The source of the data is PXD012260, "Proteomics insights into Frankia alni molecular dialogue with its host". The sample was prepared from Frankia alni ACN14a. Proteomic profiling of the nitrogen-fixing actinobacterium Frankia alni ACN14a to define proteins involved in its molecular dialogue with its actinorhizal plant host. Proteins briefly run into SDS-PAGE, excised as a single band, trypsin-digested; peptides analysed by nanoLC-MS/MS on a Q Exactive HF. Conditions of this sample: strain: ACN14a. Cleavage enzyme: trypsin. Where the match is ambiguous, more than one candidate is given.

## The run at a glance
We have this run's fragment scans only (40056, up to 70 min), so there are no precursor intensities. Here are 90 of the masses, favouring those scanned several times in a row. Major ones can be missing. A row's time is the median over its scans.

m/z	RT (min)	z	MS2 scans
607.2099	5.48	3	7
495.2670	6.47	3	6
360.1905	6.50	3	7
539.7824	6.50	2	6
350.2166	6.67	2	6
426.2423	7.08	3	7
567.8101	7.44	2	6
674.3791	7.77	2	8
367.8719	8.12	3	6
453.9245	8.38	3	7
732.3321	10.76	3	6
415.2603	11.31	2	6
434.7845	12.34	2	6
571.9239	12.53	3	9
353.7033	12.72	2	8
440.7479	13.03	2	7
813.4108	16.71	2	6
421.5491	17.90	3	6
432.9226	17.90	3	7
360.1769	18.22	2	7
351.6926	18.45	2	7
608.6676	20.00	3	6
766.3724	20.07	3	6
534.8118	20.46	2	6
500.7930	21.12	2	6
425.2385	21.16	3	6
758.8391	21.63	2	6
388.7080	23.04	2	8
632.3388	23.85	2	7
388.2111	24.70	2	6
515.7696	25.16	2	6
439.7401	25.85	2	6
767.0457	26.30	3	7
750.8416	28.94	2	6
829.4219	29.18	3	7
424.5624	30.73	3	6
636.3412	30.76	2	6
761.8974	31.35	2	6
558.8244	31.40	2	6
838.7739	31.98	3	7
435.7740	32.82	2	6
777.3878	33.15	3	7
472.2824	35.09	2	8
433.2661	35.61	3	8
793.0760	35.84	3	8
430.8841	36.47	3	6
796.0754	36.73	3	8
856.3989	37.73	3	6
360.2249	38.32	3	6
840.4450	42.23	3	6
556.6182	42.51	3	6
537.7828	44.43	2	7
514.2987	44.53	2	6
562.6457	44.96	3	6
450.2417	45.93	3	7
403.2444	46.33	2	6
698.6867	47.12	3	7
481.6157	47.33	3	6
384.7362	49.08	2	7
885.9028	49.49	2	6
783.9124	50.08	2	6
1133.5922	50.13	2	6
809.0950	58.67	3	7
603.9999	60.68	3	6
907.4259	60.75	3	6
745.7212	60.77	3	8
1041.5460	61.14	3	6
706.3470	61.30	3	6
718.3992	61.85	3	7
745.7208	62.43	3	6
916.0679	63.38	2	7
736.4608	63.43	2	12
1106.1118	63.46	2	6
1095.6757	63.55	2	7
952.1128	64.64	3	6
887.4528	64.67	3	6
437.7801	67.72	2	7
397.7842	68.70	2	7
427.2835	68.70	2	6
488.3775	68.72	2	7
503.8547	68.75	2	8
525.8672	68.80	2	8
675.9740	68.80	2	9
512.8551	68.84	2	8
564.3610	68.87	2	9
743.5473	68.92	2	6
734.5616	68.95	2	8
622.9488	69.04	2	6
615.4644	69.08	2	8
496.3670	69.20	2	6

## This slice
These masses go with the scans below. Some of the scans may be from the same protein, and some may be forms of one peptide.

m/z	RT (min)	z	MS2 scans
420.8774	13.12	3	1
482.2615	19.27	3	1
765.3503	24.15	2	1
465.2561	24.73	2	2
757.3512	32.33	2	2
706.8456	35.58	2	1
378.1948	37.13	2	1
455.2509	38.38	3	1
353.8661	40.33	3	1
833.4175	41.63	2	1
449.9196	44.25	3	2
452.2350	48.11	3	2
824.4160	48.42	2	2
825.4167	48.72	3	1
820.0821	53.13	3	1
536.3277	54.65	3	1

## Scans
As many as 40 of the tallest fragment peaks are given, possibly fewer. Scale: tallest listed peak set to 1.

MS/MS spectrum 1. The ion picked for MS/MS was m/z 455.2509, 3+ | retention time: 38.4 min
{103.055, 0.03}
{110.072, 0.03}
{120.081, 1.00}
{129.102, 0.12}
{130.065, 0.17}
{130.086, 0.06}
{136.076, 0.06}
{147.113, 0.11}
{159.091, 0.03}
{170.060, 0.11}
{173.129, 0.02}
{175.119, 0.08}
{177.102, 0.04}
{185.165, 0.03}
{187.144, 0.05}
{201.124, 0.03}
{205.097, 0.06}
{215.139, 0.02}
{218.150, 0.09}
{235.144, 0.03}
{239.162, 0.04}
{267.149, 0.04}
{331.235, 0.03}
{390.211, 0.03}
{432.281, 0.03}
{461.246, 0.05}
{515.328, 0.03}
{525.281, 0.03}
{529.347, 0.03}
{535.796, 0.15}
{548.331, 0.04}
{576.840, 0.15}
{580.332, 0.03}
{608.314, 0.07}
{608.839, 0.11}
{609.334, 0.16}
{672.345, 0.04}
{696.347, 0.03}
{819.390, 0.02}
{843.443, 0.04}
Call: FGVRPDM[Oxidation]ITLAK
Assignment confidence: 99%
Source protein: Glutamate-1-semialdehyde aminotransferase (Aminomutase), PLP-dependent (FRAAL6024, Q0RD26)
Interpreted peaks:
120.081 → imm F
576.840 → y11-CH4SO(2+)
129.102 → y1-H2O
608.839 → y11(2+)
147.113 → y1
218.150 → y2
130.086 → y1-NH3
205.097 → b2
187.144 → internal IT-CO
548.331 → y10-CH4SO(2+)
177.102 → a2
672.345 → b6
432.281 → y4
331.235 → y3
580.332 → y10(2+)
201.124 → y2-NH3
819.390 → b7
215.139 → internal IT

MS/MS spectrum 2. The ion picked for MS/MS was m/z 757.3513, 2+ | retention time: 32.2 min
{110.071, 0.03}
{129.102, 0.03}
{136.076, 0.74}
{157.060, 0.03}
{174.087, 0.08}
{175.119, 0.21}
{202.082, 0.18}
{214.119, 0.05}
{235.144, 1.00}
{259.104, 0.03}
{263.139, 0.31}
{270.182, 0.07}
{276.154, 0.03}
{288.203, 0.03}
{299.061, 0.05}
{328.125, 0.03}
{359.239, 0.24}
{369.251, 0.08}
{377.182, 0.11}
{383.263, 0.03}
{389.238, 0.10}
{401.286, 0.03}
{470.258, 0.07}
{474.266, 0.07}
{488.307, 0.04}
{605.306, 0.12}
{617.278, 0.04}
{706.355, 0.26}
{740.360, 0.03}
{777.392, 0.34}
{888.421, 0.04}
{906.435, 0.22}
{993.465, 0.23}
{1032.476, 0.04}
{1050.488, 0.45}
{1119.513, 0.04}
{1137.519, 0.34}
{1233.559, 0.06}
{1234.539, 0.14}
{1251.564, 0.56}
Call: YVNSGSEATMDAIR
Assignment confidence: 99%
Source protein: Glutamate-1-semialdehyde aminotransferase (Aminomutase), PLP-dependent (FRAAL6024, Q0RD26)
Interpreted peaks:
235.144 → a2
136.076 → imm Y
1251.564 → y12
1050.488 → y10
777.392 → y7
1137.519 → y11
263.139 → b2
706.355 → y6
359.239 → y3
993.465 → y9
906.435 → y8
175.119 → y1
202.082 → internal NS
1234.539 → y12-NH3
605.306 → y5
377.182 → b3
174.087 → internal NS-CO
474.266 → y4
1233.559 → y12-H2O
214.119 → internal VN
1119.513 → y11-H2O
1032.476 → y10-H2O
617.278 → y12-H2O(2+)
888.421 → y8-H2O
259.104 → internal NSG
288.203 → y2

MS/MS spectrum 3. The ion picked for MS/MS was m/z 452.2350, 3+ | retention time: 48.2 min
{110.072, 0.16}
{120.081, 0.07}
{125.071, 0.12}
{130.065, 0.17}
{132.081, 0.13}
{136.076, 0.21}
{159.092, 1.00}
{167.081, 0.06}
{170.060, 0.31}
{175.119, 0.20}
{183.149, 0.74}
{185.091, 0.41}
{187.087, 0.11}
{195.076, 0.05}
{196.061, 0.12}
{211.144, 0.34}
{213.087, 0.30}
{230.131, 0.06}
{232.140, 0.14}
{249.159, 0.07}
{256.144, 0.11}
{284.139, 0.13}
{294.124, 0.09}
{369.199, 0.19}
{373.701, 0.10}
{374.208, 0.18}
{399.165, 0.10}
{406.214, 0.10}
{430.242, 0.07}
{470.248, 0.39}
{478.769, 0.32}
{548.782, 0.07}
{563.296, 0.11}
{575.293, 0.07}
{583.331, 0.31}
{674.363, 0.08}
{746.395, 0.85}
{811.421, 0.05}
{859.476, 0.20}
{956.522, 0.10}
Call: DPWPIYLTHGR
Assignment confidence: 99%
Source protein: Glutamate-1-semialdehyde aminotransferase (Aminomutase), PLP-dependent (FRAAL6024, Q0RD26)
Interpreted peaks:
159.092 → imm W
746.395 → y6
183.149 → internal PI-CO
185.091 → a2
470.248 → y4
211.144 → internal PI
478.769 → y8(2+)
583.331 → y5
213.087 → b2
136.076 → imm Y
859.476 → y7
175.119 → y1
369.199 → y3
374.208 → internal PIY
110.072 → imm H
232.140 → y2
284.139 → internal PW
256.144 → internal PW-CO
563.296 → y9-NH3(2+)
373.701 → y6(2+)
399.165 → b3
430.242 → y7(2+)
195.076 → b2-H2O

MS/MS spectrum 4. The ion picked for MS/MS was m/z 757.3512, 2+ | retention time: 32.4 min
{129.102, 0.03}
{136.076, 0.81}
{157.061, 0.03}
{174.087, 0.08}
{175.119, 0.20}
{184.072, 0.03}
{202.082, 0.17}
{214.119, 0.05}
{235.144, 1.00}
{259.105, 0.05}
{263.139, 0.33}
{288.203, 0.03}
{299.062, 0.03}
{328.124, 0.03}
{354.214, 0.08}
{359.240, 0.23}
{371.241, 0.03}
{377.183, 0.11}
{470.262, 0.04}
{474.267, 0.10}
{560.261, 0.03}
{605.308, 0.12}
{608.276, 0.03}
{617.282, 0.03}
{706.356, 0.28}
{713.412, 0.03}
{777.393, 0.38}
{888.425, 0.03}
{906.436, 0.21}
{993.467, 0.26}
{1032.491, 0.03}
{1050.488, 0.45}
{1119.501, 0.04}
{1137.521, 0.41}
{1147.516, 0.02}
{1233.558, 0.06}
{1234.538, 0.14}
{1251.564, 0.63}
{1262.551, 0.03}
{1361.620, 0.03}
Same precursor as scan 2 and at about the same time. Recurring here: scan 2's y5, y6, y7, y8, y9, y10, y11 and y12.
Call: YVNSGSEATMDAIR
Assignment confidence: 99%
Source protein: Glutamate-1-semialdehyde aminotransferase (Aminomutase), PLP-dependent (FRAAL6024, Q0RD26)
Interpreted peaks:
235.144 → a2
136.076 → imm Y
1251.564 → y12
1050.488 → y10
1137.521 → y11
777.393 → y7
263.139 → b2
706.356 → y6
993.467 → y9
359.240 → y3
906.436 → y8
175.119 → y1
202.082 → internal NS
1234.538 → y12-NH3
605.308 → y5
377.183 → b3
474.267 → y4
174.087 → internal NS-CO
1233.558 → y12-H2O
259.105 → internal NSG
214.119 → internal VN
1119.501 → y11-H2O
888.425 → y8-H2O
617.282 → y12-H2O(2+)
288.203 → y2
184.072 → internal NS-H2O
560.261 → y11-H2O(2+)

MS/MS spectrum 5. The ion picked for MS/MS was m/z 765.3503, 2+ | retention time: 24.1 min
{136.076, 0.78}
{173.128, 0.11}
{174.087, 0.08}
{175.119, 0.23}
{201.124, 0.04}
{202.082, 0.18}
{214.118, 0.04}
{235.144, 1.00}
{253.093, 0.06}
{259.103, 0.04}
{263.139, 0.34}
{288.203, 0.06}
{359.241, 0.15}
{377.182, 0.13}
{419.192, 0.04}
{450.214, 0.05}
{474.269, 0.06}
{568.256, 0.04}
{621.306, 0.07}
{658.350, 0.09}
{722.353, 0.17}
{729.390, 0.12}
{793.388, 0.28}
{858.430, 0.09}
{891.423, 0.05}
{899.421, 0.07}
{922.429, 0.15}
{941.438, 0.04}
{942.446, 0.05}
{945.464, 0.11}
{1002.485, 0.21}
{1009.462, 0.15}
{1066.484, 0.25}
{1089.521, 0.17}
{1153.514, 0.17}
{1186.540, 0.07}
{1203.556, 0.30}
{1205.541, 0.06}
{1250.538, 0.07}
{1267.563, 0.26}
Compared with scan 2, this peptide measures about 16.00 Da heavier. Shared peaks include scan 2's b2, b3, y1, y2, y3 and y4. Shifted by that mass: that scan's y5 to 621.306, y6 to 722.353, y7 to 793.388, y8 to 922.429, y9 to 1009.462.
Call: YVNSGSEATM[Oxidation]DAIR
Assignment confidence: 99%
Source protein: Glutamate-1-semialdehyde aminotransferase (Aminomutase), PLP-dependent (FRAAL6024, Q0RD26)
Interpreted peaks:
235.144 → a2
136.076 → imm Y
263.139 → b2
1203.556 → y12-CH4SO
793.388 → y7
1267.563 → y12
1066.484 → y10
175.119 → y1
1002.485 → y10-CH4SO
202.082 → internal NS
1153.514 → y11
722.353 → y6
1089.521 → y11-CH4SO
359.241 → y3
1009.462 → y9
922.429 → y8
377.182 → b3
729.390 → y7-CH4SO
945.464 → y9-CH4SO
858.430 → y8-CH4SO
658.350 → y6-CH4SO
174.087 → internal NS-CO
621.306 → y5
1250.538 → y12-NH3
288.203 → y2
474.269 → y4
259.103 → internal NSG
214.118 → internal VN
568.256 → y11-H2O(2+)

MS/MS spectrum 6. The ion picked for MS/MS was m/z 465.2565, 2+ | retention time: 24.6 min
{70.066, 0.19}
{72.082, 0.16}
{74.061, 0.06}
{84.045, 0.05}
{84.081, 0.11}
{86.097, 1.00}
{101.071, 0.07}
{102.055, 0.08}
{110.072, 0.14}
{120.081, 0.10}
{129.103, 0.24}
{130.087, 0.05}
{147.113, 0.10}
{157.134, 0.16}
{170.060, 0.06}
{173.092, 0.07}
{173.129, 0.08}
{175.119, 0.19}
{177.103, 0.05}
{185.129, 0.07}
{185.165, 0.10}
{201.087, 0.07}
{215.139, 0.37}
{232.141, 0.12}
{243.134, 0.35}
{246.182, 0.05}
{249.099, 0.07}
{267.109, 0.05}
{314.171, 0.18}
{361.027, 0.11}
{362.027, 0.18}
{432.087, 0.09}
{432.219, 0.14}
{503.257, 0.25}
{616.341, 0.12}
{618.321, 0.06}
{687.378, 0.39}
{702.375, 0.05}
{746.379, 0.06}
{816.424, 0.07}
Call: IEALAAEGR
Assignment confidence: 99%
Source protein: Glutamate-1-semialdehyde aminotransferase (Aminomutase), PLP-dependent (FRAAL6024, Q0RD26)
Interpreted peaks:
86.097 → imm L/I
687.378 → y7
215.139 → a2
243.134 → b2
503.257 → y5
175.119 → y1
314.171 → b3
157.134 → internal AL-CO
432.219 → y4
232.141 → y2
616.341 → y6
102.055 → imm E
201.087 → internal EA
173.092 → internal EA-CO
816.424 → y8
185.129 → internal AL
84.045 → imm E-H2O

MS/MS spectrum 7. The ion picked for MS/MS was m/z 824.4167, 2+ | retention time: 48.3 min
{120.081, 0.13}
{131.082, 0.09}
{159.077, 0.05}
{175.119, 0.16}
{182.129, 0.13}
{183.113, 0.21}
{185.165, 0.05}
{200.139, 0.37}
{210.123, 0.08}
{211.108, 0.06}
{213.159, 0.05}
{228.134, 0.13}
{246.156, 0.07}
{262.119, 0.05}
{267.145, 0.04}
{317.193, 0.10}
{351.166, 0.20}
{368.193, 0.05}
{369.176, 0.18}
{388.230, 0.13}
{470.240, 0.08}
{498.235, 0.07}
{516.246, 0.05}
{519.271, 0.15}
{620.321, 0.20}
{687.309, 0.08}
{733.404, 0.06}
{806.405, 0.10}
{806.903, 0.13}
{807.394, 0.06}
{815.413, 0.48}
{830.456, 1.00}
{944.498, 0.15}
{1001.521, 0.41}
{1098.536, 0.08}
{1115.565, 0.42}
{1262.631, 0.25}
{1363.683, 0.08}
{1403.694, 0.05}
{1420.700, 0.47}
Call: QVGTFNGNPLTMAAAR
Assignment confidence: 99%
Source protein: Glutamate-1-semialdehyde aminotransferase (Aminomutase), PLP-dependent (FRAAL6024, Q0RD26)
Interpreted peaks:
830.456 → y8
815.413 → p-H2O(2+)
1420.700 → y14
1115.565 → y11
1001.521 → y10
200.139 → a2
1262.631 → y12
620.321 → y6
369.176 → b4-NH3
175.119 → y1
944.498 → y9
519.271 → y5
120.081 → imm F
388.230 → y4
228.134 → b2
317.193 → y3
131.082 → internal GT-CO
1363.683 → y13
1098.536 → y11-NH3
210.123 → b2-H2O
687.309 → b7-NH3
246.156 → y2
733.404 → y7
211.108 → b2-NH3
368.193 → b4-H2O
262.119 → internal FN
159.077 → internal GT
516.246 → b5-NH3
267.145 → b3-H2O

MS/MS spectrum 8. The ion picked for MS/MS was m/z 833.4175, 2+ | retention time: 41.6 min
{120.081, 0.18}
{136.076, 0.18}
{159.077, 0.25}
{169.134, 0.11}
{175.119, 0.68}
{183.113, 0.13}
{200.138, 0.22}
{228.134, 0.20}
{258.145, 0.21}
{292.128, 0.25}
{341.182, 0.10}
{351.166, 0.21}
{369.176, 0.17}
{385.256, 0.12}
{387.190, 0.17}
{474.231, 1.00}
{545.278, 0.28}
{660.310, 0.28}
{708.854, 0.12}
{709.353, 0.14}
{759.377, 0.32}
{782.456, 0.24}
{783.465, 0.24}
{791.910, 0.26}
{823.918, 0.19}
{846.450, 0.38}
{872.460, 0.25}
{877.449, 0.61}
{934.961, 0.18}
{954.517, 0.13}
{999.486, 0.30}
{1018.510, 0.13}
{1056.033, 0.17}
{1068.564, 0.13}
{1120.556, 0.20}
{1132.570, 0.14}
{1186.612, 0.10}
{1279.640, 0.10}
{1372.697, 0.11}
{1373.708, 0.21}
Call: QVGTFNGNPLTM[Oxidation]AAAR isolated at M+2
Assignment confidence: 35%
Also possible: QVGTFNGN[Deamidated]PLTM[Oxidation]AAAR isolated at M+1 10%
The extra dalton could be deamidation or an isotope peak.
Source protein: Glutamate-1-semialdehyde aminotransferase (Aminomutase), PLP-dependent (FRAAL6024, Q0RD26), if the peptide is right
Interpreted peaks, assuming the first:
175.119 → y1
846.450 → y8
759.377 → y15-H2O(2+)
999.486 → y10-H2O
783.465 → y8-CH4SO+i
782.456 → y8-CH4SO
200.138 → a2
1373.708 → y14-CH4SO+i
258.145 → internal VGT
228.134 → b2
120.081 → imm F
369.176 → b4-NH3
1372.697 → y14-CH4SO

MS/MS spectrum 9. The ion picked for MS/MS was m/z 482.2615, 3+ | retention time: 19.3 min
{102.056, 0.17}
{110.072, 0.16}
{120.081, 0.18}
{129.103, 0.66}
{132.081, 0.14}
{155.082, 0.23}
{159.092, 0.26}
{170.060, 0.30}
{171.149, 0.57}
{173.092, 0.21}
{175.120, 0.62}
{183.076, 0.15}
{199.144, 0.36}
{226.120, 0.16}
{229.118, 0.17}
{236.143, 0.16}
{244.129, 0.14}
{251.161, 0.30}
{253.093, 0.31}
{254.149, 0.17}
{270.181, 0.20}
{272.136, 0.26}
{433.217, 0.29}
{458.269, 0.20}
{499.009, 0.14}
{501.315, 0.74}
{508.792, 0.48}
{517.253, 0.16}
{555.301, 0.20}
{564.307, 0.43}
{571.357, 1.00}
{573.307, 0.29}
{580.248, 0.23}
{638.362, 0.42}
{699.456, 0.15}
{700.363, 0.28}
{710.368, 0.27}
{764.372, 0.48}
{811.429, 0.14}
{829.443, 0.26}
Call: EAVETTDKPTVVR
Assignment confidence: 99%
Source protein: 1-deoxy-D-xylulose-5-phosphate synthase (dxs, Q0RNZ8)
Interpreted peaks:
571.357 → y5
175.120 → y1
508.792 → y9(2+)
564.307 → y10-H2O(2+)
573.307 → y10(2+)
173.092 → a2
458.269 → y8(2+)
102.056 → a1
699.456 → y6
183.076 → b2-H2O

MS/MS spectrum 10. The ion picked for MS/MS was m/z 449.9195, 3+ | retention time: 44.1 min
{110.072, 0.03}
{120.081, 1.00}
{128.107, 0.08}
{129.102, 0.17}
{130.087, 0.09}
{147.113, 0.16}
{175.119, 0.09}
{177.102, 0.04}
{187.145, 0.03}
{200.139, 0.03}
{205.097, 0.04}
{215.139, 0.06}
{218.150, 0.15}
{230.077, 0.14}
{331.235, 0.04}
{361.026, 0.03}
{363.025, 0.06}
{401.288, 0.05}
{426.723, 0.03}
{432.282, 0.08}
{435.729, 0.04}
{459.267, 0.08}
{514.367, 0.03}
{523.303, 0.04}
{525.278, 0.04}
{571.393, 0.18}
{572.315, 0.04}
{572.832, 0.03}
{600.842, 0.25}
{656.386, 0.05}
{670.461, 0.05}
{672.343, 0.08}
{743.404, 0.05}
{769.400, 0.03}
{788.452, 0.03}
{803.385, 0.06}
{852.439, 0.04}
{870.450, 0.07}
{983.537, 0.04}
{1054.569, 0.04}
Compared with scan 1, the neutral mass is about 15.99 Da lighter. The peaks in common include that scan's b2, b6, y1, y2, y3 and y4. Moved by the same mass, divided by the ion's charge: scan 1's b7 to 803.385, y11(2+) to 600.842.
Call: FGVRPDMITLAK
Assignment confidence: 99%
Source protein: Glutamate-1-semialdehyde aminotransferase (Aminomutase), PLP-dependent (FRAAL6024, Q0RD26)
Interpreted peaks:
120.081 → imm F
600.842 → y11(2+)
129.102 → y1-H2O
147.113 → y1
218.150 → y2
130.087 → y1-NH3
672.343 → b6
459.267 → internal MITL
432.282 → y4
803.385 → b7
215.139 → internal IT
177.102 → a2
331.235 → y3
205.097 → b2
187.145 → internal IT-CO
200.139 → y2-H2O

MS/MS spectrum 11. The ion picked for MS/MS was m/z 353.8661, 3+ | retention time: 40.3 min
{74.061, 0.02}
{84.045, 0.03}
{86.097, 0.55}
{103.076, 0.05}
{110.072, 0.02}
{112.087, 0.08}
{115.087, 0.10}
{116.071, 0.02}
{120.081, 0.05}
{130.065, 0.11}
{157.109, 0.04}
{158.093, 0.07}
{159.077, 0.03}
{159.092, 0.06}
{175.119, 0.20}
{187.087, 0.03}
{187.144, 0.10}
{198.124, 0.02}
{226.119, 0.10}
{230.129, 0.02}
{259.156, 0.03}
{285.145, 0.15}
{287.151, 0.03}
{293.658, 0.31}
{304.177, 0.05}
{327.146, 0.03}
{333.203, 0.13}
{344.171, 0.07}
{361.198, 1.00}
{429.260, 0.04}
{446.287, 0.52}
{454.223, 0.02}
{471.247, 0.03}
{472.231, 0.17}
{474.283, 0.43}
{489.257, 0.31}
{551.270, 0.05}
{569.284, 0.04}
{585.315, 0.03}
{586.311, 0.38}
Call: RFGLPQWR
Assignment confidence: 99%
Source protein: Glutamate-1-semialdehyde aminotransferase (Aminomutase), PLP-dependent (FRAAL6024, Q0RD26)
Interpreted peaks:
361.198 → b3
86.097 → imm L/I
446.287 → a4
474.283 → b4
586.311 → y4
293.658 → y4(2+)
489.257 → y3
175.119 → y1
472.231 → y3-NH3
285.145 → y4-NH3(2+)
333.203 → a3
226.119 → internal PQ
112.087 → imm R-NH3
344.171 → b3-NH3
158.093 → y1-NH3
159.092 → imm W
120.081 → imm F
304.177 → b2
157.109 → y1-H2O
569.284 → y4-NH3
84.045 → imm Q-NH3
287.151 → b2-NH3
471.247 → y3-H2O
198.124 → internal PQ-CO

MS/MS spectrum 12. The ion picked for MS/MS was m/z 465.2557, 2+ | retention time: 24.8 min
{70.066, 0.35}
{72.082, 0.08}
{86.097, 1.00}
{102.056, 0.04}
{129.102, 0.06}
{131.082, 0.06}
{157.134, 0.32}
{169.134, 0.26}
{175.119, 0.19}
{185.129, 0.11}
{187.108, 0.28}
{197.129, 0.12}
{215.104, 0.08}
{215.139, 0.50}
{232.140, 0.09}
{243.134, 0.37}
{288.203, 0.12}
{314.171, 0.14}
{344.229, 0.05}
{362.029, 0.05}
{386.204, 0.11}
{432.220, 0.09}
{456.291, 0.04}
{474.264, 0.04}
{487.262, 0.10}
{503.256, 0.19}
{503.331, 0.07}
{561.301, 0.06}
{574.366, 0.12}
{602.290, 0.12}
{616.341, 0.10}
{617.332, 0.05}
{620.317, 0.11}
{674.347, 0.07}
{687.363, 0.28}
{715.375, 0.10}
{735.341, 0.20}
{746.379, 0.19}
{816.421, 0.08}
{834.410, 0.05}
Same precursor as scan 6 and at about the same time. The peaks in common include scan 6's b2, b3, y1, y2, y4, y5, y6 and y8.
Call: IEALAAEGR
Assignment confidence: 99%
Source protein: Glutamate-1-semialdehyde aminotransferase (Aminomutase), PLP-dependent (FRAAL6024, Q0RD26)
Interpreted peaks:
86.097 → imm L/I
215.139 → a2
243.134 → b2
157.134 → internal AL-CO
503.256 → y5
175.119 → y1
314.171 → b3
185.129 → internal AL
616.341 → y6
232.140 → y2
432.220 → y4
816.421 → y8
102.056 → imm E

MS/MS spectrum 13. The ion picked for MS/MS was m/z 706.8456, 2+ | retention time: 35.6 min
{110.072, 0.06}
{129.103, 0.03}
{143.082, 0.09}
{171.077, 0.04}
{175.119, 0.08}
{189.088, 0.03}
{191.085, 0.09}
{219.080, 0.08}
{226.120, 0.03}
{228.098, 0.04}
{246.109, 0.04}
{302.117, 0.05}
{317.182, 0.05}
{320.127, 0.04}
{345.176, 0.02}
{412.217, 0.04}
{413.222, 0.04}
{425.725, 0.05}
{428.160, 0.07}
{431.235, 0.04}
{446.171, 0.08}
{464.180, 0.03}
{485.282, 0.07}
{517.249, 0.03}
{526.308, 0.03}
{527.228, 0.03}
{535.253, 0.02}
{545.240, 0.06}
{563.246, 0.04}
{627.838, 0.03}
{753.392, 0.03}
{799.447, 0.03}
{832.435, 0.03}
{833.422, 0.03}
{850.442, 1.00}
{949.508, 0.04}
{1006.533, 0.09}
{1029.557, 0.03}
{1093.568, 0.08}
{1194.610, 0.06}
Call: SMTSGVPSSYQIR
Assignment confidence: 99%
Source protein: Glutamate-1-semialdehyde aminotransferase (Aminomutase), PLP-dependent (FRAAL6024, Q0RD26)
Interpreted peaks:
850.442 → y7
191.085 → a2
1006.533 → y9
219.080 → b2
1093.568 → y10
175.119 → y1
446.171 → b5-H2O
1194.610 → y11
545.240 → b6-H2O
425.725 → y7(2+)
302.117 → b3-H2O
228.098 → internal TSG-H2O
320.127 → b3
246.109 → internal TSG
949.508 → y8
563.246 → b6
171.077 → internal TS-H2O
464.180 → b5
753.392 → y6
833.422 → y7-NH3
189.088 → internal TS
832.435 → y7-H2O
345.176 → internal TSGV
535.253 → a6

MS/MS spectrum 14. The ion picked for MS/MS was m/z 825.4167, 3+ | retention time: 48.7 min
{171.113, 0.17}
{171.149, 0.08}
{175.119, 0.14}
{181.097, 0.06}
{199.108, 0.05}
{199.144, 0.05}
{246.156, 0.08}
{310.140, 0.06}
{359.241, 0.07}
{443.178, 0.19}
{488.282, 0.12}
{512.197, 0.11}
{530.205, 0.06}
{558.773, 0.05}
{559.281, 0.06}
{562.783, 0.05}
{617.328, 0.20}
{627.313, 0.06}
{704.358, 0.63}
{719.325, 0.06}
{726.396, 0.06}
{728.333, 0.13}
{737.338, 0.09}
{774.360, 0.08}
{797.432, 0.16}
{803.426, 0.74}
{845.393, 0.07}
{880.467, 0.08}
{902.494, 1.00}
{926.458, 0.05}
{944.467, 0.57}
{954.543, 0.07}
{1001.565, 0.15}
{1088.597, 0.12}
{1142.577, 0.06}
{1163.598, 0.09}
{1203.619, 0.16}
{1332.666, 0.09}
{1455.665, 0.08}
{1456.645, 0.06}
Call: VALGTHFAM[Oxidation]PTEDSVVVSEELAR
Assignment confidence: 99%
Source protein: Glutamate-1-semialdehyde aminotransferase (Aminomutase), PLP-dependent (FRAAL6024, Q0RD26)
Interpreted peaks:
902.494 → y8
803.426 → y7
704.358 → y6
944.467 → b9
617.328 → y5
443.178 → internal PTED
171.113 → b2
797.432 → b8
1203.619 → y11
1001.565 → y9
175.119 → y1
728.333 → b14-H2O(2+)
1088.597 → y10
488.282 → y4
1332.666 → y12
737.338 → b14(2+)
171.149 → internal VV-CO
246.156 → y2
880.467 → b9-CH4SO
1455.665 → b14-H2O
359.241 → y3
181.097 → internal PT-H2O
1142.577 → b11
726.396 → b7
562.783 → b11-H2O(2+)
926.458 → b9-H2O
199.108 → internal PT
199.144 → internal VV

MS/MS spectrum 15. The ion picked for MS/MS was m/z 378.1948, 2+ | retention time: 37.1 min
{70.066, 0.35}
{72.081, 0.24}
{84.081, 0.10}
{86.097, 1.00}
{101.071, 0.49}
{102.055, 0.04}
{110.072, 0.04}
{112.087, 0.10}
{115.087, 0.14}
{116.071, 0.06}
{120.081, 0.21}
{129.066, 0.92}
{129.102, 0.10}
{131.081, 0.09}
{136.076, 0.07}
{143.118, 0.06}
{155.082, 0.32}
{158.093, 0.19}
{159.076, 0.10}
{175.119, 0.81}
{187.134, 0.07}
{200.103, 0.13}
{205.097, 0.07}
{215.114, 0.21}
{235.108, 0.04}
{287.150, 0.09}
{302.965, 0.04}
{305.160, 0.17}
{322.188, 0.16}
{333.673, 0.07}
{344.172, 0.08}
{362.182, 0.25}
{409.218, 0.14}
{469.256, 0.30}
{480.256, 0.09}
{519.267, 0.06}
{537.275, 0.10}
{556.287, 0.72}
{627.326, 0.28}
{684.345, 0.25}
Call: AGAAFYR
Assignment confidence: 85%
Source protein: 1-deoxy-D-xylulose-5-phosphate synthase (dxs, Q0RNZ8)
Interpreted peaks:
129.066 → b2
175.119 → y1
556.287 → y4
101.071 → a2
627.326 → y5
684.345 → y6
120.081 → imm F
158.093 → y1-NH3
200.103 → b3
112.087 → imm R-NH3
136.076 → imm Y

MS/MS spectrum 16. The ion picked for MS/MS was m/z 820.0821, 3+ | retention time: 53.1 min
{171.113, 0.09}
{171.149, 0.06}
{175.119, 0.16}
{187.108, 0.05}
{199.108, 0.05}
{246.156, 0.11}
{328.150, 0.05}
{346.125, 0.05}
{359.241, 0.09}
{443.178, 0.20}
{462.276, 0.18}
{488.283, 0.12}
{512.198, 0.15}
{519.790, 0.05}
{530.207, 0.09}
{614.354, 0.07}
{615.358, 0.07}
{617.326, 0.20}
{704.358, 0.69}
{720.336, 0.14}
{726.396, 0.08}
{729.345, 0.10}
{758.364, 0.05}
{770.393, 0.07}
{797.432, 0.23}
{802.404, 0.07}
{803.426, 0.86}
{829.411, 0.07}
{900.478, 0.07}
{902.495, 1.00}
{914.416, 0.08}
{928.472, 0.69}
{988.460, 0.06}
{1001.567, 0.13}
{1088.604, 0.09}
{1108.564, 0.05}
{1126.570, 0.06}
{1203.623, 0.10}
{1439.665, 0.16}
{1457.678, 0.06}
Compared with scan 14, this peptide measures about 16.00 Da lighter. The peaks in common include that scan's y4, y5, y6, y7, y8, y9, y10 and y11. Moved by the same mass, divided by the ion's charge: scan 14's b9 to 928.472, b11 to 1126.570, b14(2+) to 729.345.
Call: VALGTHFAMPTEDSVVVSEELAR
Assignment confidence: 99%
Source protein: Glutamate-1-semialdehyde aminotransferase (Aminomutase), PLP-dependent (FRAAL6024, Q0RD26)
Interpreted peaks:
902.495 → y8
803.426 → y7
704.358 → y6
928.472 → b9
797.432 → b8
443.178 → internal PTED
617.326 → y5
1439.665 → b14-H2O
175.119 → y1
720.336 → b14-H2O(2+)
1001.567 → y9
488.283 → y4
246.156 → y2
729.345 → b14(2+)
1203.623 → y11
359.241 → y3
530.207 → internal PTEDS
171.113 → b2
1088.604 → y10
726.396 → b7
900.478 → a9
1126.570 → b11
1457.678 → b14
199.108 → internal PT
187.108 → internal SV
346.125 → internal TED
328.150 → internal PTE
1108.564 → b11-H2O

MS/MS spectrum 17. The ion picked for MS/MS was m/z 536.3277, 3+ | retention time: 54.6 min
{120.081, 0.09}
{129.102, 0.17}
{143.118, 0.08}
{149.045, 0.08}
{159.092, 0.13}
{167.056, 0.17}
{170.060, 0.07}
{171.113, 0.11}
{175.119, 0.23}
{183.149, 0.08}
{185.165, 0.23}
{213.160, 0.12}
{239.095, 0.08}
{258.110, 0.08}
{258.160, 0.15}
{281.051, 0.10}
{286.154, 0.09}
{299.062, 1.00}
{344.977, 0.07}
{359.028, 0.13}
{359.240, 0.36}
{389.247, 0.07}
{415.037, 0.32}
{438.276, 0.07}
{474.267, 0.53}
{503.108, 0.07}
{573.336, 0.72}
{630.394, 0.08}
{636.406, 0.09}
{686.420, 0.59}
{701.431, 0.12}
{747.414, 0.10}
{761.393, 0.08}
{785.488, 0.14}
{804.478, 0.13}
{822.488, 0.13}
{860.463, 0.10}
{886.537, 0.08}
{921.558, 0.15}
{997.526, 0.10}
Call: WVKPLPTVLVDLAR
Assignment confidence: 99%
Source protein: 1-deoxy-D-xylulose-5-phosphate synthase (dxs, Q0RNZ8)
Interpreted peaks:
573.336 → y5
686.420 → y6
474.267 → y4
359.240 → y3
185.165 → internal VL-CO
175.119 → y1
258.160 → a2
921.558 → b8
785.488 → y7
159.092 → imm W
804.478 → b7-H2O
822.488 → b7
213.160 → internal VL
286.154 → b2
886.537 → y8

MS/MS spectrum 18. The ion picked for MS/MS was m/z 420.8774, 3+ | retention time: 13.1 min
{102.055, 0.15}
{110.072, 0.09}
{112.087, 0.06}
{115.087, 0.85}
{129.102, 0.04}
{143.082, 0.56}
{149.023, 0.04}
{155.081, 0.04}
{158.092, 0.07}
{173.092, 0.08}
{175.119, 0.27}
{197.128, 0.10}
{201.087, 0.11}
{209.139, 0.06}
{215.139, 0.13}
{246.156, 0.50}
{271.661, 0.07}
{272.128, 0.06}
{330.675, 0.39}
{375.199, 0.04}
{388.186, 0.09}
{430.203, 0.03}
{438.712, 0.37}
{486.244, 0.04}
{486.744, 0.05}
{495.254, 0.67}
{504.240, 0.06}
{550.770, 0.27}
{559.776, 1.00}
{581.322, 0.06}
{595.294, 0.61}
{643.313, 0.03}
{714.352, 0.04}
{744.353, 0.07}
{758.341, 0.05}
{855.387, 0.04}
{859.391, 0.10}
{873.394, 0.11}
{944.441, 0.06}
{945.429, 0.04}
Call: AAELTDREEAR
Assignment confidence: 99%
Source protein: Glutamate-1-semialdehyde aminotransferase (Aminomutase), PLP-dependent (FRAAL6024, Q0RD26)
Interpreted peaks:
559.776 → y9(2+)
115.087 → a2
495.254 → y8(2+)
595.294 → y10(2+)
143.082 → b2
246.156 → y2
330.675 → y5(2+)
438.712 → y7(2+)
550.770 → y9-H2O(2+)
175.119 → y1
102.055 → imm E
215.139 → internal LT
201.087 → internal AE
859.391 → y7-NH3
197.128 → internal LT-H2O
388.186 → y6(2+)
173.092 → internal AE-CO
158.092 → y1-NH3
112.087 → imm R-NH3
504.240 → y4
486.744 → y8-NH3(2+)
758.341 → y6-NH3
486.244 → y8-H2O(2+)
375.199 → y3
430.203 → y7-NH3(2+)
643.313 → y5-NH3

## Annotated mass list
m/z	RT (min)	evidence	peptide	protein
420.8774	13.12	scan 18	AAELTDREEAR	Glutamate-1-semialdehyde aminotransferase (Aminomutase), PLP-dependent (Q0RD26)
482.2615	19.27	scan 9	EAVETTDKPTVVR	dxs
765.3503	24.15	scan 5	YVNSGSEATM[Oxidation]DAIR	Glutamate-1-semialdehyde aminotransferase (Aminomutase), PLP-dependent (Q0RD26)
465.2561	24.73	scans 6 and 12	IEALAAEGR	Glutamate-1-semialdehyde aminotransferase (Aminomutase), PLP-dependent (Q0RD26)
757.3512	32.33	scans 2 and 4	YVNSGSEATMDAIR	Glutamate-1-semialdehyde aminotransferase (Aminomutase), PLP-dependent (Q0RD26)
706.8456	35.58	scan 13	SMTSGVPSSYQIR	Glutamate-1-semialdehyde aminotransferase (Aminomutase), PLP-dependent (Q0RD26)
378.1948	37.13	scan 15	AGAAFYR	dxs
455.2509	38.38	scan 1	FGVRPDM[Oxidation]ITLAK	Glutamate-1-semialdehyde aminotransferase (Aminomutase), PLP-dependent (Q0RD26)
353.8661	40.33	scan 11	RFGLPQWR	Glutamate-1-semialdehyde aminotransferase (Aminomutase), PLP-dependent (Q0RD26)
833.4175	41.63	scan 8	QVGTFNGNPLTM[Oxidation]AAAR isolated at M+2 (only a guess)	Glutamate-1-semialdehyde aminotransferase (Aminomutase), PLP-dependent (Q0RD26), if the peptide is right
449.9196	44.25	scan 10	FGVRPDMITLAK	Glutamate-1-semialdehyde aminotransferase (Aminomutase), PLP-dependent (Q0RD26)
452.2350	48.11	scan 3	DPWPIYLTHGR	Glutamate-1-semialdehyde aminotransferase (Aminomutase), PLP-dependent (Q0RD26)
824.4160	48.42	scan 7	QVGTFNGNPLTMAAAR	Glutamate-1-semialdehyde aminotransferase (Aminomutase), PLP-dependent (Q0RD26)
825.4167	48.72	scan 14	VALGTHFAM[Oxidation]PTEDSVVVSEELAR	Glutamate-1-semialdehyde aminotransferase (Aminomutase), PLP-dependent (Q0RD26)
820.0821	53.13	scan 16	VALGTHFAMPTEDSVVVSEELAR	Glutamate-1-semialdehyde aminotransferase (Aminomutase), PLP-dependent (Q0RD26)
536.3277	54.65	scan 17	WVKPLPTVLVDLAR	dxs

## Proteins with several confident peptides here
- Scans 1, 2, 3, 4, 5, 6, 7, 10, 11, 12, 13, 14, 16 and 18: 9 peptides of Glutamate-1-semialdehyde aminotransferase (Aminomutase), PLP-dependent (FRAAL6024, Q0RD26). These scans cover residues 20-30, 48-71, 110-154, 228-236, 294-305 and 333-348 of its 467 residues. Scan 8 may belong here too.
- Scans 9, 15 and 17: 3 peptides of 1-deoxy-D-xylulose-5-phosphate synthase (dxs, Q0RNZ8). These scans cover residues 14-20, 523-535 and 602-615 of its 719 residues.